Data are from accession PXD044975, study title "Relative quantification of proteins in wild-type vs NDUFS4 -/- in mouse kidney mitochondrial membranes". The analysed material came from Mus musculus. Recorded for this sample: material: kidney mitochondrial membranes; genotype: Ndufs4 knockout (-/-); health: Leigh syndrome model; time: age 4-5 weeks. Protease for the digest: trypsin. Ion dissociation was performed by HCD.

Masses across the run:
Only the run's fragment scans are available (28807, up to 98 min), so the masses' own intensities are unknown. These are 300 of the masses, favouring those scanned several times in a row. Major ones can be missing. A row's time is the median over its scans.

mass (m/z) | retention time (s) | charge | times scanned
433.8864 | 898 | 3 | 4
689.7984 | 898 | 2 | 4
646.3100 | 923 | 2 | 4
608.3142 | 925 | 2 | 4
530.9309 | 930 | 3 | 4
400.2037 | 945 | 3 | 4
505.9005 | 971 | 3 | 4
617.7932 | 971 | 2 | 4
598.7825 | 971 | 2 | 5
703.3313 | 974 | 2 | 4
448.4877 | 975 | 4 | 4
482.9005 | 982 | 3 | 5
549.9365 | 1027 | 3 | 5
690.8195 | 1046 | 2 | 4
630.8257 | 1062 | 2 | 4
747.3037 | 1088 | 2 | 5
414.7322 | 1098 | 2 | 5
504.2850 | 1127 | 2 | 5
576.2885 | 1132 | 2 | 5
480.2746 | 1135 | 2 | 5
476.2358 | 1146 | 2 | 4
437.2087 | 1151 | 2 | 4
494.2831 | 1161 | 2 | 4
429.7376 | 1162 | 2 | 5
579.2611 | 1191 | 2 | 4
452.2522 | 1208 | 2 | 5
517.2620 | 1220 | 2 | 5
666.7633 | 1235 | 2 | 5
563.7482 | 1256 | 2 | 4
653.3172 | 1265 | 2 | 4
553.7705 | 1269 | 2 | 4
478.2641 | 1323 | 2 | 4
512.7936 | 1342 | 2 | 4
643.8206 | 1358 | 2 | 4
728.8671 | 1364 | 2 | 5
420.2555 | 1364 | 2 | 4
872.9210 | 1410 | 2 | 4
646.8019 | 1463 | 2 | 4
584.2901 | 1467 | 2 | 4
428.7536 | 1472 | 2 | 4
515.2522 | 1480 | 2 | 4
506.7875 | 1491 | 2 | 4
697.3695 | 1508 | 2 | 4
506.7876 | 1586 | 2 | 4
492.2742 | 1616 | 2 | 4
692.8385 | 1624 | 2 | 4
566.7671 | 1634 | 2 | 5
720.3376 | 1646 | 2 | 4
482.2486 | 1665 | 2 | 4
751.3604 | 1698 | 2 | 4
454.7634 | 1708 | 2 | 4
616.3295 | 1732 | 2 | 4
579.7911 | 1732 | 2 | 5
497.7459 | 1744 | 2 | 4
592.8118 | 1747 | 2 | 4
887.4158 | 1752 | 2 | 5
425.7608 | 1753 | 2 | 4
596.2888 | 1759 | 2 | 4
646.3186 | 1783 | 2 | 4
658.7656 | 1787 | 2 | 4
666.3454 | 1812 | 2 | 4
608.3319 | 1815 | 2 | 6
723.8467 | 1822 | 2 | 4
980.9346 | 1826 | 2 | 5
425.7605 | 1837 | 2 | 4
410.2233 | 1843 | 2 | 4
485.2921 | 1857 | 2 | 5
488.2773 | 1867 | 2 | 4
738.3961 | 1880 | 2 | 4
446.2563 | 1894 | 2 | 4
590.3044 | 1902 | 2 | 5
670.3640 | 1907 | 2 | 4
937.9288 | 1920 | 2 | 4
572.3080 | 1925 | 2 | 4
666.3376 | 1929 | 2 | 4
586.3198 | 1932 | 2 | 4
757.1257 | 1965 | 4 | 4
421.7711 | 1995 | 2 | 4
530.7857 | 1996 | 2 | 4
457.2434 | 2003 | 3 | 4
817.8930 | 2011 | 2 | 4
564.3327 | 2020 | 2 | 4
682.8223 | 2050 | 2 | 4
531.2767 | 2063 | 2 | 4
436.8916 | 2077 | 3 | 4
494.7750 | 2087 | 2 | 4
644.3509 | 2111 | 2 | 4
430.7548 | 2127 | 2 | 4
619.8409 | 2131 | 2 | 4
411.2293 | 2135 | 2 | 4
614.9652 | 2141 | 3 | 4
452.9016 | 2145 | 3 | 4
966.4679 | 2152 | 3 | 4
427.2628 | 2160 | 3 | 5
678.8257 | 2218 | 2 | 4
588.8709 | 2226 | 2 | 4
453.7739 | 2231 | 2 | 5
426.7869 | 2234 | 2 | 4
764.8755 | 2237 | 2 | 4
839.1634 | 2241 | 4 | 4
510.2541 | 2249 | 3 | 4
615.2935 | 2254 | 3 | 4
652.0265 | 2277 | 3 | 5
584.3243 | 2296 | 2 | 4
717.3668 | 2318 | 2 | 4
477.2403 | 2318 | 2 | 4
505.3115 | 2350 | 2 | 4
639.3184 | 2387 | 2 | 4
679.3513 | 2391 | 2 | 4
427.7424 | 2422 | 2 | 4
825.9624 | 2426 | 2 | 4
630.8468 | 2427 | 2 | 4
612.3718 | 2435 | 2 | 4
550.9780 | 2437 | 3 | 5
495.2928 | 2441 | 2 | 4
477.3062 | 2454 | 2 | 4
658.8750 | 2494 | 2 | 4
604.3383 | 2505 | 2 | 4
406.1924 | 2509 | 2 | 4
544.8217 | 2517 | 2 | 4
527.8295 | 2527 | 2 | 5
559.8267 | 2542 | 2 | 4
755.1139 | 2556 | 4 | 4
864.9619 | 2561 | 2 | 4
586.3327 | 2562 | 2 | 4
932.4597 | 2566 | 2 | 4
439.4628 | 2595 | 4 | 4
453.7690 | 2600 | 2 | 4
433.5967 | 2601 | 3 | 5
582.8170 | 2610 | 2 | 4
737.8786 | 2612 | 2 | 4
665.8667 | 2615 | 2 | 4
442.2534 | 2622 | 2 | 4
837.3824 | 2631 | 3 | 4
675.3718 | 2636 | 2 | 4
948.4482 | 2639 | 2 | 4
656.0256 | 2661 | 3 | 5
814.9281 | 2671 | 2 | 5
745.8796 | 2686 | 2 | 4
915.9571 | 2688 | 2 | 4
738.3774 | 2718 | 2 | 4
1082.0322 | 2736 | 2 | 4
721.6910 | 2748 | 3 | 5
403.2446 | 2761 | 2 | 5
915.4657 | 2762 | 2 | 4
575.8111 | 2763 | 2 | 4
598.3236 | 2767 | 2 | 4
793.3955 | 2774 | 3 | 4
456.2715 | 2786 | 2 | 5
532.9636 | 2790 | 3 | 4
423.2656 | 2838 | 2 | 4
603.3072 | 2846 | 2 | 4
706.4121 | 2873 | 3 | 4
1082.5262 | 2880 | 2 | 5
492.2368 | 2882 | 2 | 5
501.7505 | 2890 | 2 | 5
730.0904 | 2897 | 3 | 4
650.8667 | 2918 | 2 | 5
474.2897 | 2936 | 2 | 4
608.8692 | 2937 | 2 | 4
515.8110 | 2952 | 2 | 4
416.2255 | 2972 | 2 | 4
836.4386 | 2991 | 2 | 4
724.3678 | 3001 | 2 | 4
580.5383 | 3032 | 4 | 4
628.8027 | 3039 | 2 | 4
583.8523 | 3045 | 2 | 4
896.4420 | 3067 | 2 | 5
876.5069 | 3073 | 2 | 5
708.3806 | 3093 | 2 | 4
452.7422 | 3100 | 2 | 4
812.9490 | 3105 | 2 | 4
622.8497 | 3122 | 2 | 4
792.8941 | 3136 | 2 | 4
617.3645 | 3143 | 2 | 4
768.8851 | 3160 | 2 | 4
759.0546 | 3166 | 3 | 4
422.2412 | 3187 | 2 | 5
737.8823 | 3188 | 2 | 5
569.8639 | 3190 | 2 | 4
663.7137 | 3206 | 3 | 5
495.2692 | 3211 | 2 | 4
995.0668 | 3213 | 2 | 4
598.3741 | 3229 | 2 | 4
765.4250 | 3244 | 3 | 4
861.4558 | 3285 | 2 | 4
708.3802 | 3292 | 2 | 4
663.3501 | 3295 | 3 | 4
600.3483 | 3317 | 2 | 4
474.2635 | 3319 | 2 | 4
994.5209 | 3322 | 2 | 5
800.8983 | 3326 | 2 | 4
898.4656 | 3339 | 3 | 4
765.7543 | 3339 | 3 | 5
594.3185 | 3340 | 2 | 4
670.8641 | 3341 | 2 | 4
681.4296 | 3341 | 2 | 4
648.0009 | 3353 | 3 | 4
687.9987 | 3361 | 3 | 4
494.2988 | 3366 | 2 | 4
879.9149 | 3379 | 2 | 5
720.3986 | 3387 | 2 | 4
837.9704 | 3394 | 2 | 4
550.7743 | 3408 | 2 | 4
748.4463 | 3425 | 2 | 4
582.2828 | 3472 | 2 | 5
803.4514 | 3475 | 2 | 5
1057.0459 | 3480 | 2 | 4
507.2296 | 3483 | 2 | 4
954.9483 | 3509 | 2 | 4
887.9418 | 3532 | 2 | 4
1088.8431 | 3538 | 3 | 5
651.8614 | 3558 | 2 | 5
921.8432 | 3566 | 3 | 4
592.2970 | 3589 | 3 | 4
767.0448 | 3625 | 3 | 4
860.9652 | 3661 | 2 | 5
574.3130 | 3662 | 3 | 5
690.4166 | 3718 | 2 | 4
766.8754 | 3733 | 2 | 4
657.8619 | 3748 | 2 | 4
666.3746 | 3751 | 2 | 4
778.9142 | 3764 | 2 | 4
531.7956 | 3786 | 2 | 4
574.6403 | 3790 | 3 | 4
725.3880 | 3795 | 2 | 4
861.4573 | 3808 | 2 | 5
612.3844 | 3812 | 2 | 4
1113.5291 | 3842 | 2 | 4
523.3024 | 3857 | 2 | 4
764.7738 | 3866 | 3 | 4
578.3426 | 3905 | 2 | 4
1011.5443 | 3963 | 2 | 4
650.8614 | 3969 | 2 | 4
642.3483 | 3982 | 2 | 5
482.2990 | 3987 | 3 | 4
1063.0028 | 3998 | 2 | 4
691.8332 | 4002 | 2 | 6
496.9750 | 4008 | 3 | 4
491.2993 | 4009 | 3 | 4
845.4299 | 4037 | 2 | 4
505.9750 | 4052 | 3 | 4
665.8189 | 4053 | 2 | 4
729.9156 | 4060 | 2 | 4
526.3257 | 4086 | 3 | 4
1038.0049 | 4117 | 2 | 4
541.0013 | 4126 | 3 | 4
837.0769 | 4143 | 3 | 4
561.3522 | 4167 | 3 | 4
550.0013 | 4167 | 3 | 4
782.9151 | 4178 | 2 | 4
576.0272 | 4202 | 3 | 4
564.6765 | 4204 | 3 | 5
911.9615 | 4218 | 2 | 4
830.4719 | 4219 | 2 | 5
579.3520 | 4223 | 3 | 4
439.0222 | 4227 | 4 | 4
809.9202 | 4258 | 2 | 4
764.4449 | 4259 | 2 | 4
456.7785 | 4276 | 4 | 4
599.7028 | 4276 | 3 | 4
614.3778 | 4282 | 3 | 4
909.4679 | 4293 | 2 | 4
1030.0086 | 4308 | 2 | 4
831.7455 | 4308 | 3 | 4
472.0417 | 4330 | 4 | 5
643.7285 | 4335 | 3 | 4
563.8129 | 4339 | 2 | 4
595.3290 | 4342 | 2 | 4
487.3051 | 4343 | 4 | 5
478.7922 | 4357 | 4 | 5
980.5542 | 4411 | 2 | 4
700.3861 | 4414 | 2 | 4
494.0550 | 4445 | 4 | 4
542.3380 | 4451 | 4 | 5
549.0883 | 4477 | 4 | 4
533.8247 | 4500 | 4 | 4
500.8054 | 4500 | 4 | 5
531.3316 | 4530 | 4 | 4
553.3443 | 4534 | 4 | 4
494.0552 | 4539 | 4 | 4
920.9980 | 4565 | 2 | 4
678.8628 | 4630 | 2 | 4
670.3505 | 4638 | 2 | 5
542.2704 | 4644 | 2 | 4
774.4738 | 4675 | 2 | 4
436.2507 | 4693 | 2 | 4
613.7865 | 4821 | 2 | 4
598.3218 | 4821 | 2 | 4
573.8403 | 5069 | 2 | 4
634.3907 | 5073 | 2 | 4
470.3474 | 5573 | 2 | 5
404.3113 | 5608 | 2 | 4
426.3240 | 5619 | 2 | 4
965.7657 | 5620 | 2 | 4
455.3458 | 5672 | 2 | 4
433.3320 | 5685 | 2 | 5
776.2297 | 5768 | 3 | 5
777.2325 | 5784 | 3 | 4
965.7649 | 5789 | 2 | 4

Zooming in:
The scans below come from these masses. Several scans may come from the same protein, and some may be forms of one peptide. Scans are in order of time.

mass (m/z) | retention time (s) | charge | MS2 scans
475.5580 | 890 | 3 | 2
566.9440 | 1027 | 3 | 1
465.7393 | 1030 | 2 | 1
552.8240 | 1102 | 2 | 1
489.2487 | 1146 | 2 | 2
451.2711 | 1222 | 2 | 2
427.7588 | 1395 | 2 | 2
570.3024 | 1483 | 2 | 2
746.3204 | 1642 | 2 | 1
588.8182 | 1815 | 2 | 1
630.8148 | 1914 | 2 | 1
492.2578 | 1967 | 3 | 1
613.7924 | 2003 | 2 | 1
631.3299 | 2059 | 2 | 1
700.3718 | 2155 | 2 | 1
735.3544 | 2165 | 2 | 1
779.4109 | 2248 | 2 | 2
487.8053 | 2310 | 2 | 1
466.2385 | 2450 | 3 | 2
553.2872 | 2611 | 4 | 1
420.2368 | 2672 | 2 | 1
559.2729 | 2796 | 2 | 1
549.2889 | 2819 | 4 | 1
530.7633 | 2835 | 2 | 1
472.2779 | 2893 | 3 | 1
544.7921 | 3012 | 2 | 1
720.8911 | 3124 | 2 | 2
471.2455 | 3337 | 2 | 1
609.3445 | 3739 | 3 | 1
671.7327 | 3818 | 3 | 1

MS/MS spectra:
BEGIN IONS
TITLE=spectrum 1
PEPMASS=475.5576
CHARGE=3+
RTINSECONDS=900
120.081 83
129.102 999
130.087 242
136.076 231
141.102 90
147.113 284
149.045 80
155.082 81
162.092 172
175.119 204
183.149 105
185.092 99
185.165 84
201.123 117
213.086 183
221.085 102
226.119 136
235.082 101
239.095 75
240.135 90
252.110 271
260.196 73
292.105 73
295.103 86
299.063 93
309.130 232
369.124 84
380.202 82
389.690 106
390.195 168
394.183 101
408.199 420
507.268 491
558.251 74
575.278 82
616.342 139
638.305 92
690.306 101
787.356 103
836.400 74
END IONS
Putative peptide: NHGVVMPDANKEN [99%]
Source protein: Methylmalonate-semialdehyde/malonate-semialdehyde dehydrogenase [acylating], mitochondrial (Aldh6a1, Q9EQ20)
Peak annotations:
- b2-NH3, 235.082
- b2, 252.110
- b3-NH3, 292.105
- b3, 309.130
- a4, 380.202
- y3, 390.195
- y7++, 394.183
- b4, 408.199
- b5, 507.268
- y5-NH3, 558.251
- y5, 575.278
- b6, 638.305
- y6, 690.306
- y7, 787.356

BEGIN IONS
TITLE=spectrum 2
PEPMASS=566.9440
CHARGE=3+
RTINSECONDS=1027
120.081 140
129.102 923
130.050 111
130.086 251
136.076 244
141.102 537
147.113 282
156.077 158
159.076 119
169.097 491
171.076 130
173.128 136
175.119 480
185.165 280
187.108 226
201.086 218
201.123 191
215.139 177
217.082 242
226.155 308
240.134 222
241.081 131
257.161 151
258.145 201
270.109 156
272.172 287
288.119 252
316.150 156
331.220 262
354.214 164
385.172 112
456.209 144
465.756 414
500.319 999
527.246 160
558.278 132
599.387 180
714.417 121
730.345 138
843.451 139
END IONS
Putative peptide: APASEAAEEEDVPKQK [99%]
Source protein: Large ribosomal subunit protein bL12m (Mrpl12, Q9DB15)
Peak annotations:
- y1-H2O, 129.102
- y1-NH3, 130.086
- a2, 141.102
- y1, 147.113
- b2, 169.097
- b3, 240.134
- y2-H2O, 257.161
- y2-NH3, 258.145
- internal ASE-H2O, 270.109
- internal ASE, 288.119
- internal PKQ, 354.214
- internal PASE, 385.172
- b5, 456.209
- y4, 500.319
- b6, 527.246
- y5, 599.387
- y6, 714.417
- y13++, 730.345
- y7, 843.451

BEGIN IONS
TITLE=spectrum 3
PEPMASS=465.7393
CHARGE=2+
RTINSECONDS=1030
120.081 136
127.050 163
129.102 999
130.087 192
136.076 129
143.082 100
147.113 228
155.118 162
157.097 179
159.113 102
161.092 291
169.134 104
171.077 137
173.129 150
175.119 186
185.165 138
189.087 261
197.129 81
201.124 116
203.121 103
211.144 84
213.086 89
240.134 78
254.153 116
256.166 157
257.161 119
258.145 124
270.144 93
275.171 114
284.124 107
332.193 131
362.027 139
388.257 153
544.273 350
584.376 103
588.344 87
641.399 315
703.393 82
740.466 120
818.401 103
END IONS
Putative peptide: GVVMPDANK [98%]
Source protein: Methylmalonate-semialdehyde/malonate-semialdehyde dehydrogenase [acylating], mitochondrial (Aldh6a1, Q9EQ20)
Peak annotations:
- a2, 129.102
- y1-NH3, 130.087
- y1, 147.113
- b2, 157.097
- b3, 256.166
- internal PDA, 284.124
- y3, 332.193
- y5, 544.273

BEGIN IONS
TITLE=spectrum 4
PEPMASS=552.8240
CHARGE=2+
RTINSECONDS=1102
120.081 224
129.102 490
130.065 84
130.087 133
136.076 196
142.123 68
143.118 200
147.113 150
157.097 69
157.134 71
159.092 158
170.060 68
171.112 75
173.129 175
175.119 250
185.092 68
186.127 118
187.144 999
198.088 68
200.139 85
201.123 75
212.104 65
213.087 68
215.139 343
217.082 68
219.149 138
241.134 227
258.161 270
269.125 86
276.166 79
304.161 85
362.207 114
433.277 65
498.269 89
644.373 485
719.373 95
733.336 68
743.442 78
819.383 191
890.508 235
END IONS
Putative peptide: TIFVPNTGKK [99%]
Source protein: Non-selective voltage-gated ion channel VDAC3 (Vdac3, Q60931)
Peak annotations:
- Imm-F, 120.081
- y1-H2O, 129.102
- y1-NH3, 130.087
- y1, 147.113
- a2, 187.144
- internal PN, 212.104
- b2, 215.139
- b3, 362.207
- y4, 433.277
- internal PNTGK, 498.269
- y6, 644.373
- y7, 743.442
- y8, 890.508

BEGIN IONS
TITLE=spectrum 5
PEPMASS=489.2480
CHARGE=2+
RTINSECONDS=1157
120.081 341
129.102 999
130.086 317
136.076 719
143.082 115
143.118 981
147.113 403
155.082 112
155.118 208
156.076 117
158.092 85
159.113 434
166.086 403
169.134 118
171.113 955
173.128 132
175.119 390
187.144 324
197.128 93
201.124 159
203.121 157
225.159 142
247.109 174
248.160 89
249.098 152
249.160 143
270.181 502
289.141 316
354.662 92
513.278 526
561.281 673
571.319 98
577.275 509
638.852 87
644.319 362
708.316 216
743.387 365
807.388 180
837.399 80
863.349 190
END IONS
Putative peptide: AVVMPTM(+15.99)GR [70%] / AVVM(+15.99)PTMGR [25%]
Source protein: Methylmalonate-semialdehyde/malonate-semialdehyde dehydrogenase [acylating], mitochondrial (Aldh6a1, Q9EQ20)
Peak annotations (top candidate):
- a2, 143.118
- y1-NH3, 158.092
- b2, 171.113
- y1, 175.119
- b3, 270.181
- y5++, 289.141
- y6++, 354.662
- y5-CH4SO, 513.278
- y5, 577.275
- y6-CH4SO, 644.319
- y6, 708.316
- y7-CH4SO, 743.387
- y7, 807.388

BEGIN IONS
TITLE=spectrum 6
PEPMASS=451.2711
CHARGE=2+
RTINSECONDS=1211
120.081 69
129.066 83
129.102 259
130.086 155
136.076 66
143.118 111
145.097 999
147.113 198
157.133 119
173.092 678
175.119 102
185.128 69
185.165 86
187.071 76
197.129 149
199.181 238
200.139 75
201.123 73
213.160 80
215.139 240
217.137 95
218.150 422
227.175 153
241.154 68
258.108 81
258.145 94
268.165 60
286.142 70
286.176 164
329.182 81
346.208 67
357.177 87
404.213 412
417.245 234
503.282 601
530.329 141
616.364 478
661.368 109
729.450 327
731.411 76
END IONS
Putative peptide: TAILVGEAK [99%]
Source protein: Methylmalonate-semialdehyde/malonate-semialdehyde dehydrogenase [acylating], mitochondrial (Aldh6a1, Q9EQ20)
Peak annotations:
- y1-H2O, 129.102
- y1-NH3, 130.086
- a2, 145.097
- y1, 147.113
- internal AI-CO, 157.133
- b2, 173.092
- internal AI, 185.128
- internal LV-CO, 185.165
- internal GE, 187.071
- internal IL-CO, 199.181
- y2-H2O, 200.139
- y2-NH3, 201.123
- internal LV, 213.160
- y2, 218.150
- internal IL, 227.175
- internal GEA, 258.108
- b3-H2O, 268.165
- b3, 286.176
- y3-H2O, 329.182
- internal VGEA, 357.177
- y4, 404.213
- y5, 503.282
- y6, 616.364
- y7, 729.450

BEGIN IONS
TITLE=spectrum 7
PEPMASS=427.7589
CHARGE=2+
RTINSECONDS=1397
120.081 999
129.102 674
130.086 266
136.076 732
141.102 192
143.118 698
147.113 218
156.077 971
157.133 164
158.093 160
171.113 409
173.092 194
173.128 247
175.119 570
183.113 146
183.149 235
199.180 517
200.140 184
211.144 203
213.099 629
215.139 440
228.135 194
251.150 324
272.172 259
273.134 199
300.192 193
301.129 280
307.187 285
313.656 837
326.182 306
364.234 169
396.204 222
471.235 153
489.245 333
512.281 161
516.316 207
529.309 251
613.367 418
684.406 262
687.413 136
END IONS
Putative peptide: GLAPLEVR [98%]
Source protein: Filamin-B (Flnb, Q80X90)
Peak annotations:
- a2, 143.118
- y1-NH3, 158.093
- b2, 171.113
- y1, 175.119
- y5++, 307.187
- y4, 516.316
- y5, 613.367
- y6, 684.406

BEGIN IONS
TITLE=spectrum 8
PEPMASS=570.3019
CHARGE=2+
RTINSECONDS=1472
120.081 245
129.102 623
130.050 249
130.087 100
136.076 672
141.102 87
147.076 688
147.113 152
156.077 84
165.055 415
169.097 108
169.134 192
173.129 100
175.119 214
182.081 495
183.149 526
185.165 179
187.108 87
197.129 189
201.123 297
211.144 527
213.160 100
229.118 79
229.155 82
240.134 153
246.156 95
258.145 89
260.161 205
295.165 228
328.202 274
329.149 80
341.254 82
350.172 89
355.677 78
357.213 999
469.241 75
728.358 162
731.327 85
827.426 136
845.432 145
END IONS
Putative peptide: VPVIAPSDDAR [25%] / something unlisted [75%]
Source protein: Filamin-B (Flnb, Q80X90), if the peptide is right
Peak annotations:
- a2, 169.134
- y1, 175.119
- b2, 197.129
- y2, 246.156
- y7, 731.327

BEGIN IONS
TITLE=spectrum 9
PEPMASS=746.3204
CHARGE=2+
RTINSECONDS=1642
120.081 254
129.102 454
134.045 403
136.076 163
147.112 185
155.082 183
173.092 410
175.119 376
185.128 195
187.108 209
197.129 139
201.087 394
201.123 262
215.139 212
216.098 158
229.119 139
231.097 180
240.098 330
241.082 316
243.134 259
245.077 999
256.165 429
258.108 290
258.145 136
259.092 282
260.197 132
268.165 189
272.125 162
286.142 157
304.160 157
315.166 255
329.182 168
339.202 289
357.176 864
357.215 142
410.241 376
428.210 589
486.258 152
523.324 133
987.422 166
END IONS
Putative peptide: AEAEKAEEELEED [60%] / something unlisted [40%]
Source protein: Mitochondrial import receptor subunit TOM22 homolog (Tomm22, Q9CPQ3), if the peptide is right
Peak annotations:
- y1, 134.045
- a2, 173.092
- b2, 201.087
- y2-H2O, 245.077
- b3, 272.125
- internal AEK, 329.182
- b9, 987.422

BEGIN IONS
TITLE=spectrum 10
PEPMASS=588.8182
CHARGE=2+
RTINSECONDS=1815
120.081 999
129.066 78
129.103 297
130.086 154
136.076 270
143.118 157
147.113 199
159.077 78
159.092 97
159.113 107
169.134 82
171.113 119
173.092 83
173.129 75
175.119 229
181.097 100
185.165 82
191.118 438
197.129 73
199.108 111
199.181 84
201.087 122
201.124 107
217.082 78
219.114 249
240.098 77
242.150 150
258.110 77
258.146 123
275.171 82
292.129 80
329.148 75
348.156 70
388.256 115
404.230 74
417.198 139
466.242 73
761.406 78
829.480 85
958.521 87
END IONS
Putative peptide: FAEAEQIIQK [99%]
Source protein: Solute carrier family 22 member 4 (Slc22a4, Q9Z306)
Peak annotations:
- Imm-F, 120.081
- y1-H2O, 129.103
- y1-NH3, 130.086
- y1, 147.113
- internal AE-CO, 173.092
- a2, 191.118
- internal AE, 201.087
- b2, 219.114
- internal EQ-H2O, 240.098
- internal QI, 242.150
- internal EQ, 258.110
- y2-NH3, 258.146
- y2, 275.171
- internal AEQ, 329.148
- b3, 348.156
- y3, 388.256
- y7, 829.480
- y8, 958.521

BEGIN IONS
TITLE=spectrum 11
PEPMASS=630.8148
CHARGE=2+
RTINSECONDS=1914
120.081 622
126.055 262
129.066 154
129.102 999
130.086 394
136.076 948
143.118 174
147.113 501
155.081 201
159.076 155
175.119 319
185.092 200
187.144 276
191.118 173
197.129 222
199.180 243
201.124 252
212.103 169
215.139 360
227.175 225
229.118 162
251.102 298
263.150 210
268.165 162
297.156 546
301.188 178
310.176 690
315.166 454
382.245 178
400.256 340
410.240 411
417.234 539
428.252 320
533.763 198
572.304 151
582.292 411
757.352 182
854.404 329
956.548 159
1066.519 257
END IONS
Putative peptide: PPPGGYGPIDYK [70%] / something unlisted [30%]
Source protein: NADH dehydrogenase [ubiquinone] 1 alpha subcomplex subunit 13 (Ndufa13, Q9ERS2), if the peptide is right
Peak annotations:
- y1-H2O, 129.102
- y1-NH3, 130.086
- Imm-Y, 136.076
- y1, 147.113
- internal PGG, 212.103
- internal GPI, 268.165
- y2, 310.176
- y10++, 533.763
- y11++, 582.292
- y10, 1066.519

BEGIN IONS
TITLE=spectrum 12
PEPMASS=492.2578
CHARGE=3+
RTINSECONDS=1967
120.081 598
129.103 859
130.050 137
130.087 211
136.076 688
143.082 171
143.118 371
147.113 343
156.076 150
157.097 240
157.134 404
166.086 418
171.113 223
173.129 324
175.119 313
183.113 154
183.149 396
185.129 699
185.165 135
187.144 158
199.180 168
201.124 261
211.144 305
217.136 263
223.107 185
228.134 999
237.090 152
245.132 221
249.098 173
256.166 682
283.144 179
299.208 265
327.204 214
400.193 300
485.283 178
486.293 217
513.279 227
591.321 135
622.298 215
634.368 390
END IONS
Putative peptide: RENLEEEAIIMK [40%] / something unlisted [60%]
Source protein: NADH dehydrogenase [ubiquinone] 1 alpha subcomplex subunit 13 (Ndufa13, Q9ERS2), if the peptide is right
Peak annotations:
- y1-H2O, 129.103
- y1-NH3, 130.087
- y1, 147.113
- b3, 400.193
- a4, 485.283
- b4, 513.279

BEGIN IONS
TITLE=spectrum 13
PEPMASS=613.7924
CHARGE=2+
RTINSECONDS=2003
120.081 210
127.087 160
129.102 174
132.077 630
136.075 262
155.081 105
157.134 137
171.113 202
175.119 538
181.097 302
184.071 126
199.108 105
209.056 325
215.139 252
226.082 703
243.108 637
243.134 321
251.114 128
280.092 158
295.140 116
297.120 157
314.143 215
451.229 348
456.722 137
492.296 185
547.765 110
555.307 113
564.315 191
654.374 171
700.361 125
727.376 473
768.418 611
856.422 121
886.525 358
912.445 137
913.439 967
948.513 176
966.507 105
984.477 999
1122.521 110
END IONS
Putative peptide: NQAGEYIFER [99%]
Source protein: Methylmalonate-semialdehyde/malonate-semialdehyde dehydrogenase [acylating], mitochondrial (Aldh6a1, Q9EQ20)
Peak annotations:
- Imm-F, 120.081
- Imm-Y, 136.075
- y1, 175.119
- b2-NH3, 226.082
- b2, 243.108
- b3-NH3, 297.120
- b3, 314.143
- y3, 451.229
- y9-H2O++, 547.765
- y4, 564.315
- y5, 727.376
- y6, 856.422
- y7, 913.439
- y8, 984.477

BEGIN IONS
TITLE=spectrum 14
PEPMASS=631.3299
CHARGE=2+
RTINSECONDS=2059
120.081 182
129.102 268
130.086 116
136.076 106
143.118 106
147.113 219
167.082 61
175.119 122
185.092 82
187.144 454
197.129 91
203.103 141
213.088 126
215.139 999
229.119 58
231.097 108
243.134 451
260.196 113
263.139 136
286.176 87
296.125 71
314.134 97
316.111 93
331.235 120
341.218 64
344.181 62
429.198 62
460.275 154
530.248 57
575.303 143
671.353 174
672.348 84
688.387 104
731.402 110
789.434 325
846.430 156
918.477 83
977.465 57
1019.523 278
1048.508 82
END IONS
Putative peptide: LETETLDEAIK [99%]
Source protein: Methylmalonate-semialdehyde/malonate-semialdehyde dehydrogenase [acylating], mitochondrial (Aldh6a1, Q9EQ20)
Peak annotations:
- y1-H2O, 129.102
- y1-NH3, 130.086
- y1, 147.113
- internal ET-CO, 203.103
- internal ET-H2O, 213.088
- a2, 215.139
- internal LD, 229.119
- internal ET, 231.097
- b2, 243.134
- y2, 260.196
- internal DEA, 316.111
- y3, 331.235
- b3, 344.181
- internal LDEA, 429.198
- y4, 460.275
- y5, 575.303
- y6, 688.387
- y7, 789.434
- y8, 918.477
- y9, 1019.523

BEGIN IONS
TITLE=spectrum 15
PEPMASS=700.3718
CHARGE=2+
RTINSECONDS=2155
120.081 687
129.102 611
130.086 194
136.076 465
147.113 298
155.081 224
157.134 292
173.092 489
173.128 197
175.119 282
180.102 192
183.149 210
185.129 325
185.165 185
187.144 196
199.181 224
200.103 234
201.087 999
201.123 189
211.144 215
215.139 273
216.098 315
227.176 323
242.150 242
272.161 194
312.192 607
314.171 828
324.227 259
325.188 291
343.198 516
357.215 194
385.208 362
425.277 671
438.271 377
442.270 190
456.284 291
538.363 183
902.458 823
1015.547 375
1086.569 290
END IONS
Putative peptide: AELALGENNEVLK [80%] / something unlisted [20%]
Source protein: Aspartate aminotransferase, mitochondrial (Got2, P05202), if the peptide is right
Peak annotations:
- y1-H2O, 129.102
- y1-NH3, 130.086
- y1, 147.113
- a2, 173.092
- b2, 201.087
- internal ALG, 242.150
- b3, 314.171
- a4, 357.215
- b4, 385.208
- y8, 902.458
- y9, 1015.547
- y10, 1086.569

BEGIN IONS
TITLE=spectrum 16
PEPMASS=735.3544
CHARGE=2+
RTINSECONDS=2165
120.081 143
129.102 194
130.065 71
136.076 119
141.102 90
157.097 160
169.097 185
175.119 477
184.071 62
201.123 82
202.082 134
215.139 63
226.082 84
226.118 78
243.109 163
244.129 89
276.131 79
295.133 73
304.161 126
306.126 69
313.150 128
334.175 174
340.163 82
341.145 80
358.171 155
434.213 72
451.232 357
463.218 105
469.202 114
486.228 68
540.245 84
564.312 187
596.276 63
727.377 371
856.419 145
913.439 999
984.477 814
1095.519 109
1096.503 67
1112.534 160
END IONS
Relative to scan 13, the neutral mass is about 243.12 Da heavier. Shared peaks include that scan's y1, y3, y4, y5, y6, y7 and y8. Shifted by that mass: scan 13's b2 to 486.228 (b5 here).
Putative peptide: VGSNQAGEYIFER [99%]
Source protein: Methylmalonate-semialdehyde/malonate-semialdehyde dehydrogenase [acylating], mitochondrial (Aldh6a1, Q9EQ20)
Peak annotations:
- Imm-F, 120.081
- a2, 129.102
- Imm-Y, 136.076
- b2, 157.097
- y1, 175.119
- internal SN-H2O, 184.071
- internal SN, 202.082
- b3-H2O, 226.118
- internal NQ, 243.109
- b3, 244.129
- y2, 304.161
- b4-H2O, 340.163
- b4-NH3, 341.145
- b4, 358.171
- y3, 451.232
- internal GEYI, 463.218
- b5-NH3, 469.202
- b5, 486.228
- b6-NH3, 540.245
- y4, 564.312
- b7-H2O, 596.276
- y5, 727.377
- y6, 856.419
- y7, 913.439
- y8, 984.477
- y9-NH3, 1095.519
- y9, 1112.534

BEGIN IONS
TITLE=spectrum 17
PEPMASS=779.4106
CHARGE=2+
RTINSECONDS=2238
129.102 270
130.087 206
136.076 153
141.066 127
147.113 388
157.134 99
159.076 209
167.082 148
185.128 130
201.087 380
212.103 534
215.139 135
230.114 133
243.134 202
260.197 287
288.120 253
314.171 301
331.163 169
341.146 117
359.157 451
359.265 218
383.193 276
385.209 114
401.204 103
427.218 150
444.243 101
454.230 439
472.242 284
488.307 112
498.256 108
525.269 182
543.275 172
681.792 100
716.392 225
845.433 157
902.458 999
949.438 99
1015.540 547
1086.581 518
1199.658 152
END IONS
Putative peptide: ASAELALGENNEVLK [99%]
Source protein: Aspartate aminotransferase, mitochondrial (Got2, P05202)
Peak annotations:
- y1-H2O, 129.102
- y1-NH3, 130.087
- b2-H2O, 141.066
- y1, 147.113
- internal LA-CO, 157.134
- b2, 159.076
- internal LA, 185.128
- internal AE, 201.087
- b3-H2O, 212.103
- internal EL-CO, 215.139
- b3, 230.114
- internal EL, 243.134
- y2, 260.197
- internal SAE, 288.120
- internal AEL, 314.171
- a4, 331.163
- b4-H2O, 341.146
- b4, 359.157
- y3, 359.265
- internal AELA, 385.209
- internal SAEL, 401.204
- a5, 444.243
- b5-H2O, 454.230
- b5, 472.242
- y4, 488.307
- b6-H2O, 525.269
- b6, 543.275
- y6, 716.392
- y7, 845.433
- y8, 902.458
- y9, 1015.540
- y10, 1086.581
- y11, 1199.658

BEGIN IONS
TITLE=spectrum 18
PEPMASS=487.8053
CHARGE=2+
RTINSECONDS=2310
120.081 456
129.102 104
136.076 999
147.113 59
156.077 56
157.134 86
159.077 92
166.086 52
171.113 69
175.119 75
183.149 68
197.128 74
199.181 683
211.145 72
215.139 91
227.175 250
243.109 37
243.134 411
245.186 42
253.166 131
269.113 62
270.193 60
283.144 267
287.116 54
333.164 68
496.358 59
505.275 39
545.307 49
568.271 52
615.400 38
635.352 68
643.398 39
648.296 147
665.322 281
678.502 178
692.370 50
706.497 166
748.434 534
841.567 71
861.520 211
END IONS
Putative peptide: ILIRPLYS [99%]
Source protein: Aspartate aminotransferase, mitochondrial (Got2, P05202)
Peak annotations:
- Imm-Y, 136.076
- internal PL-CO, 183.149
- a2, 199.181
- internal PL, 211.145
- b2, 227.175
- y2, 269.113
- internal IR, 270.193
- b4, 496.358
- y5, 635.352
- a6, 678.502
- b6, 706.497
- y6, 748.434
- y7, 861.520

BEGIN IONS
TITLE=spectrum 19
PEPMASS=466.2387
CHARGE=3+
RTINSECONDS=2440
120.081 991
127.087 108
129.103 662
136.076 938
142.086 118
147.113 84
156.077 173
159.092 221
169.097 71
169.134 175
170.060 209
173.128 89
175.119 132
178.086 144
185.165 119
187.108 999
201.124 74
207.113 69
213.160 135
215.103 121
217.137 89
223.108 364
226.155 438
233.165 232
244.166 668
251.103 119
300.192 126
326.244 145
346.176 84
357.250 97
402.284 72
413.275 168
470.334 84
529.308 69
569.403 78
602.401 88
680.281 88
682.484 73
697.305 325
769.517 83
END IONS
Putative peptide: DVFLPKPSWGNH [35%] / something unlisted [65%]
Source protein: Aspartate aminotransferase, mitochondrial (Got2, P05202), if the peptide is right
Peak annotations:
- Imm-F, 120.081
- y1, 156.077
- Imm-W, 159.092
- a2, 187.108
- b2, 215.103
- y6-NH3, 680.281
- y6, 697.305

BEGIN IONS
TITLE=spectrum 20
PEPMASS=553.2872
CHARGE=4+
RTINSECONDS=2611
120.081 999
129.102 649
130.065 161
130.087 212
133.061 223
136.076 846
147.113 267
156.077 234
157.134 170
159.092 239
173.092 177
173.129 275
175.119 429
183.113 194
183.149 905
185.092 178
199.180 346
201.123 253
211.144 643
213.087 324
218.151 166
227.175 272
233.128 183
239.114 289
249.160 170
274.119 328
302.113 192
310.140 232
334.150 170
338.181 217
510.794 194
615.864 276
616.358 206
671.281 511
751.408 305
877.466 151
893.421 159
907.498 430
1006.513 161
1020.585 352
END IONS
Putative peptide: THVEM(+15.99)GPPDPILGVTEAFKR [90%]
Source protein: Aspartate aminotransferase, mitochondrial (Got2, P05202)
Peak annotations:
- Imm-F, 120.081
- y1, 175.119
- b2, 239.114
- internal PPD, 310.140
- b3, 338.181
- y9++, 510.794
- y11++, 615.864
- b6, 671.281
- y6, 751.408
- y8, 907.498
- y9, 1020.585

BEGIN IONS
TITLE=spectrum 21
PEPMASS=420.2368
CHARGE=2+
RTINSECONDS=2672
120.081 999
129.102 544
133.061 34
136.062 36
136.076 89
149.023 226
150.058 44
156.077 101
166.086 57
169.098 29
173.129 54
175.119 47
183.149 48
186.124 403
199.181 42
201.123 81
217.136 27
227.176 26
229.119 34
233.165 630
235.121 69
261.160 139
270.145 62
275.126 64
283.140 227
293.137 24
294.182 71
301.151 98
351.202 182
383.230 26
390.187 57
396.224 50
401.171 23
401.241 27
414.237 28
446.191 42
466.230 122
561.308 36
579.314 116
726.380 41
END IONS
Putative peptide: LFIDGKF [99%]
Source protein: Methylmalonate-semialdehyde/malonate-semialdehyde dehydrogenase [acylating], mitochondrial (Aldh6a1, Q9EQ20)
Peak annotations:
- Imm-F, 120.081
- y1, 166.086
- internal GK, 186.124
- internal ID-CO, 201.123
- internal ID, 229.119
- a2, 233.165
- b2, 261.160
- y2, 294.182
- internal DGK, 301.151
- y3, 351.202
- internal IDGK, 414.237
- y4, 466.230
- y5-H2O, 561.308
- y5, 579.314
- y6, 726.380

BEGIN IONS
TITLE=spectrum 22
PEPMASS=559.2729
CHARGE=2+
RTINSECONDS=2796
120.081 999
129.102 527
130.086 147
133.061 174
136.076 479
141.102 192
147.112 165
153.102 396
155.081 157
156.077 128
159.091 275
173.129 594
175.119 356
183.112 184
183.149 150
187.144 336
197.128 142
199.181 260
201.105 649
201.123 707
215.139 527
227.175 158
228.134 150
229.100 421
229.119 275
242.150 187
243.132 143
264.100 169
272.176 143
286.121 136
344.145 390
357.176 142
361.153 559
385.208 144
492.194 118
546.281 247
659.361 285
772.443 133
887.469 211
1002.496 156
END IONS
Putative peptide: IQDVGLMPMGG [90%]
Source protein: Large ribosomal subunit protein bL12m (Mrpl12, Q9DB15)
Peak annotations:
- y2, 133.061
- b2, 242.150
- y3, 264.100
- b3, 357.176
- y4, 361.153
- y5, 492.194

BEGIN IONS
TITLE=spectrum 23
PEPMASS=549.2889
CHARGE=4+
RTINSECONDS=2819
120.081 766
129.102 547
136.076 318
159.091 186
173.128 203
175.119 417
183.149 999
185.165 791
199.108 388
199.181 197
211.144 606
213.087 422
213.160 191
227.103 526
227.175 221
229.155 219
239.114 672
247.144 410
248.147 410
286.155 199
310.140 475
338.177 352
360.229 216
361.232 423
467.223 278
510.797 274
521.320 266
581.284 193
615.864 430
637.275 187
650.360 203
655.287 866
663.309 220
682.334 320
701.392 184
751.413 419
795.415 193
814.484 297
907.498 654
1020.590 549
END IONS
Relative to scan 20, the neutral mass is about 15.99 Da lighter. The peaks in common include that scan's b2, b3, y1, y6, y8, y9, y9++ and y11++. Shifted by that mass: scan 20's b6 to 655.287.
Putative peptide: THVEMGPPDPILGVTEAFKR [99%]
Source protein: Aspartate aminotransferase, mitochondrial (Got2, P05202)
Peak annotations:
- Imm-F, 120.081
- y1, 175.119
- internal PI-CO, 183.149
- internal IL-CO, 199.181
- internal PI, 211.144
- internal PD, 213.087
- internal IL, 227.175
- b2, 239.114
- internal PPD, 310.140
- b3, 338.177
- b4, 467.223
- y9++, 510.797
- y4, 521.320
- y11++, 615.864
- b6-H2O, 637.275
- y5, 650.360
- b6, 655.287
- y6, 751.413
- y8, 907.498
- y9, 1020.590

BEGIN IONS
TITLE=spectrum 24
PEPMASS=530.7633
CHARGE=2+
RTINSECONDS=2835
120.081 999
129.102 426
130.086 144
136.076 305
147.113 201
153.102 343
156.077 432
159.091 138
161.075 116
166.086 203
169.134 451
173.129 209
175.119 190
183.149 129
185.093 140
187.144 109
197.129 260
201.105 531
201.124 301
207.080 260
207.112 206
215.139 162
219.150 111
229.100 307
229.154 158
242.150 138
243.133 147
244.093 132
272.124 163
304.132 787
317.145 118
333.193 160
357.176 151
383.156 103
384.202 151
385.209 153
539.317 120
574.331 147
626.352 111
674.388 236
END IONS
Compared with scan 22, the neutral mass is about 57.02 Da lighter. The peaks in common include that scan's b2 and b3. Shifted by that mass: scan 22's y3 to 207.080 (y2 here), y4 to 304.132 (y3 here).
Putative peptide: IQDVGLMPMG [80%] / something unlisted [20%]
Source protein: Large ribosomal subunit protein bL12m (Mrpl12, Q9DB15), if the peptide is right
Peak annotations:
- y2, 207.080
- b2, 242.150
- y3, 304.132
- b3, 357.176
- b6, 626.352

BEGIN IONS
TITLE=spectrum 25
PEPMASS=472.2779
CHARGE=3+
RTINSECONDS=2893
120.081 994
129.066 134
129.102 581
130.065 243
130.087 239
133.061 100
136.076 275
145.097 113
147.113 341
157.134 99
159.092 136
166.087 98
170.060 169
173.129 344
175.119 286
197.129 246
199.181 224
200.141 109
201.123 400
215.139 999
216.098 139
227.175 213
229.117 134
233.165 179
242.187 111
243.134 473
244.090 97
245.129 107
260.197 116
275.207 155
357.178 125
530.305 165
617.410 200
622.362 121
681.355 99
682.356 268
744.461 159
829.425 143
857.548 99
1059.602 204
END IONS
Putative peptide: LEISDLNELLKK [99%]
Source protein: Large ribosomal subunit protein bL12m (Mrpl12, Q9DB15)
Peak annotations:
- y1-H2O, 129.102
- y1-NH3, 130.087
- y1, 147.113
- a2, 215.139
- b2, 243.134
- y2, 275.207
- internal LNE, 357.178
- y9++, 530.305
- y6, 744.461
- y7, 857.548
- y9, 1059.602

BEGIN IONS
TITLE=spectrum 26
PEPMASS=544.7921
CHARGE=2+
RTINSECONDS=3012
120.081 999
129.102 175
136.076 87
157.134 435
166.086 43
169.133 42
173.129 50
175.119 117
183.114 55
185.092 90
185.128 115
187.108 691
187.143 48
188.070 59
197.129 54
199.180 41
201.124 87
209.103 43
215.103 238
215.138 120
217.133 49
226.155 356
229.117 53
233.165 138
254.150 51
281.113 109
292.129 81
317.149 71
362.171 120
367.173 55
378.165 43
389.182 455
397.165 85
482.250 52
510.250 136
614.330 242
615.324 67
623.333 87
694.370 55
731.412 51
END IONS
Putative peptide: DVFLPKPSW [98%]
Source protein: Aspartate aminotransferase, mitochondrial (Got2, P05202)
Peak annotations:
- Imm-F, 120.081
- internal PS, 185.092
- a2, 187.108
- b2, 215.103
- internal PK, 226.155
- y2, 292.129
- b3, 362.171
- y3, 389.182
- y5, 614.330

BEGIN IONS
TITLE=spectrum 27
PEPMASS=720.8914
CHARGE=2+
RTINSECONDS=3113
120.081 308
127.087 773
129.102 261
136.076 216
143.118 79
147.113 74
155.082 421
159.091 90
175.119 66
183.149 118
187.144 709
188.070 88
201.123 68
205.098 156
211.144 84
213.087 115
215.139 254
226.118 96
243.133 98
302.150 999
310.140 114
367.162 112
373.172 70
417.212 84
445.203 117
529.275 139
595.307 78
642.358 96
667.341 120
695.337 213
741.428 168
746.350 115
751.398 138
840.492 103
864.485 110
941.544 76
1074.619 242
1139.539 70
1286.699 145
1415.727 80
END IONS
Putative peptide: GPPDPILGVTEAFK [90%]
Source protein: Aspartate aminotransferase, mitochondrial (Got2, P05202)
Peak annotations:
- Imm-F, 120.081
- a2, 127.087
- y1-H2O, 129.102
- y1, 147.113
- b2, 155.082
- internal PPD, 310.140
- b4, 367.162
- y5, 595.307
- y7, 751.398
- y8, 864.485
- y10, 1074.619
- y12, 1286.699

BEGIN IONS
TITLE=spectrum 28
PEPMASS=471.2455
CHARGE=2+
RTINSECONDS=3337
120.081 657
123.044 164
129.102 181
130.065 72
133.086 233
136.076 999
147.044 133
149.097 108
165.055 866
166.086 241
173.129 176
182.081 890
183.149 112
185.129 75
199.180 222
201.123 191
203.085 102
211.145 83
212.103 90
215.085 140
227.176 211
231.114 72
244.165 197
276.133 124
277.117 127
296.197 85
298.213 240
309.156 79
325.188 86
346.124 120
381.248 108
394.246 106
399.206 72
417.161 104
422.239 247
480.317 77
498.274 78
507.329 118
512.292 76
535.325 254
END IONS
Putative peptide: unassigned

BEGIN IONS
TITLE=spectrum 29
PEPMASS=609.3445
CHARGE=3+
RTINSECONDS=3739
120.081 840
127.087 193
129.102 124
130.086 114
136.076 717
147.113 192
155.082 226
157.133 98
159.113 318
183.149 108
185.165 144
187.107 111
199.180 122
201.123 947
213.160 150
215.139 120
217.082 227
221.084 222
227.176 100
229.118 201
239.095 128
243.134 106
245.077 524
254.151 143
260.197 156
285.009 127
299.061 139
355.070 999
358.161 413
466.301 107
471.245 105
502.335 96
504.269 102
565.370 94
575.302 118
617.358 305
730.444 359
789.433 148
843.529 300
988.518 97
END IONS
Compared with scan 14, the neutral mass is about 564.37 Da heavier. Recurring here: that scan's y1, y2, y5 and y7.
Putative peptide: GPVLVVLETETLDEAIK [99%]
Source protein: Methylmalonate-semialdehyde/malonate-semialdehyde dehydrogenase [acylating], mitochondrial (Aldh6a1, Q9EQ20)
Peak annotations:
- a2, 127.087
- y1-H2O, 129.102
- y1-NH3, 130.086
- y1, 147.113
- b2, 155.082
- b3, 254.151
- y2, 260.197
- b5, 466.301
- b6, 565.370
- y5, 575.302
- y7, 789.433

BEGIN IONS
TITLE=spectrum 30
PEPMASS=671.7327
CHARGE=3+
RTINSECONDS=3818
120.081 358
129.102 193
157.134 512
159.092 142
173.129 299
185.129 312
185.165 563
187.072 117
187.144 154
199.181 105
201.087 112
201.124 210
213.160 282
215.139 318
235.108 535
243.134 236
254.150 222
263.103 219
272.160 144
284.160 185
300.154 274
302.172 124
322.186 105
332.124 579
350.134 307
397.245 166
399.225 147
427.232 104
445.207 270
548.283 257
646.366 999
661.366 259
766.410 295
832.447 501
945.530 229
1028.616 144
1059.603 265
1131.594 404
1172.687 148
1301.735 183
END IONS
Putative peptide: IASLTLLEISDLNELLKK [90%]
Source protein: Large ribosomal subunit protein bL12m (Mrpl12, Q9DB15)
Peak annotations:
- y1-H2O, 129.102
- a2, 157.134
- b2, 185.129
- b3-H2O, 254.150
- b3, 272.160
- y9, 1059.603
- y10, 1172.687
- y11, 1301.735

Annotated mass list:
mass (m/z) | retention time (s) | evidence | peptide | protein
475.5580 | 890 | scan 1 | NHGVVMPDANKEN | Aldh6a1
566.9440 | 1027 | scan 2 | APASEAAEEEDVPKQK | Mrpl12
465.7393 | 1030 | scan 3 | GVVMPDANK | Aldh6a1
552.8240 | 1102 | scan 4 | TIFVPNTGKK | Vdac3
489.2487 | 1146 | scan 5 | AVVMPTM(+15.99)GR (site uncertain) | Aldh6a1
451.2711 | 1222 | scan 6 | TAILVGEAK | Aldh6a1
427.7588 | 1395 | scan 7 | GLAPLEVR | Flnb
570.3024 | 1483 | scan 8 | VPVIAPSDDAR (only a guess) | Flnb, if the peptide is right
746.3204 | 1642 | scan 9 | AEAEKAEEELEED (uncertain) | Tomm22, if the peptide is right
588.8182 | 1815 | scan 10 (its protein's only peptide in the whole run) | FAEAEQIIQK | Slc22a4 (rests on one peptide)
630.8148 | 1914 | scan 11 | PPPGGYGPIDYK (uncertain) | Ndufa13, if the peptide is right
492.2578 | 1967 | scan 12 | RENLEEEAIIMK (only a guess) | Ndufa13, if the peptide is right
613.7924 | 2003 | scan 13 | NQAGEYIFER | Aldh6a1
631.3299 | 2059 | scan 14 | LETETLDEAIK | Aldh6a1
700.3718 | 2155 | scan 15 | AELALGENNEVLK (uncertain) | Got2, if the peptide is right
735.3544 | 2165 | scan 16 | VGSNQAGEYIFER | Aldh6a1
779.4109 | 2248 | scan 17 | ASAELALGENNEVLK | Got2
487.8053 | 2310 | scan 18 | ILIRPLYS | Got2
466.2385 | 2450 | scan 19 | DVFLPKPSWGNH (only a guess) | Got2, if the peptide is right
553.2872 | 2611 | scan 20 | THVEM(+15.99)GPPDPILGVTEAFKR | Got2
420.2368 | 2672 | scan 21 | LFIDGKF | Aldh6a1
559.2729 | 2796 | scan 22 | IQDVGLMPMGG | Mrpl12
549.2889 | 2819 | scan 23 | THVEMGPPDPILGVTEAFKR | Got2
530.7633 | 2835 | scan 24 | IQDVGLMPMG (uncertain) | Mrpl12, if the peptide is right
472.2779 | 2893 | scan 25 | LEISDLNELLKK | Mrpl12
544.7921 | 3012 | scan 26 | DVFLPKPSW | Got2
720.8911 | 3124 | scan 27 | GPPDPILGVTEAFK | Got2
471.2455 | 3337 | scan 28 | unknown | -
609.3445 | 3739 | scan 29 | GPVLVVLETETLDEAIK | Aldh6a1
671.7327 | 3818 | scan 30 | IASLTLLEISDLNELLKK | Mrpl12

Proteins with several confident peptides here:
- Scans 1, 3, 5, 6, 13, 14, 16, 21 and 29: 9 peptides of Methylmalonate-semialdehyde/malonate-semialdehyde dehydrogenase [acylating], mitochondrial (Aldh6a1, Q9EQ20). These scans cover residues 42-48, 260-272, 288-300, 322-330, 420-436 and 527-535 of its 535 residues.
- Scans 2, 22, 25 and 30: 4 peptides of Large ribosomal subunit protein bL12m (Mrpl12, Q9DB15). These scans cover residues 72-89, 93-103 and 113-128 of its 201 residues. Scan 24 may belong here too.
- Scans 17, 18, 20, 23, 26 and 27: 5 peptides of Aspartate aminotransferase, mitochondrial (Got2, P05202). These scans cover residues 34-53, 108-122, 154-162 and 310-317 of its 430 residues. Scans 15 and 19 may belong here too.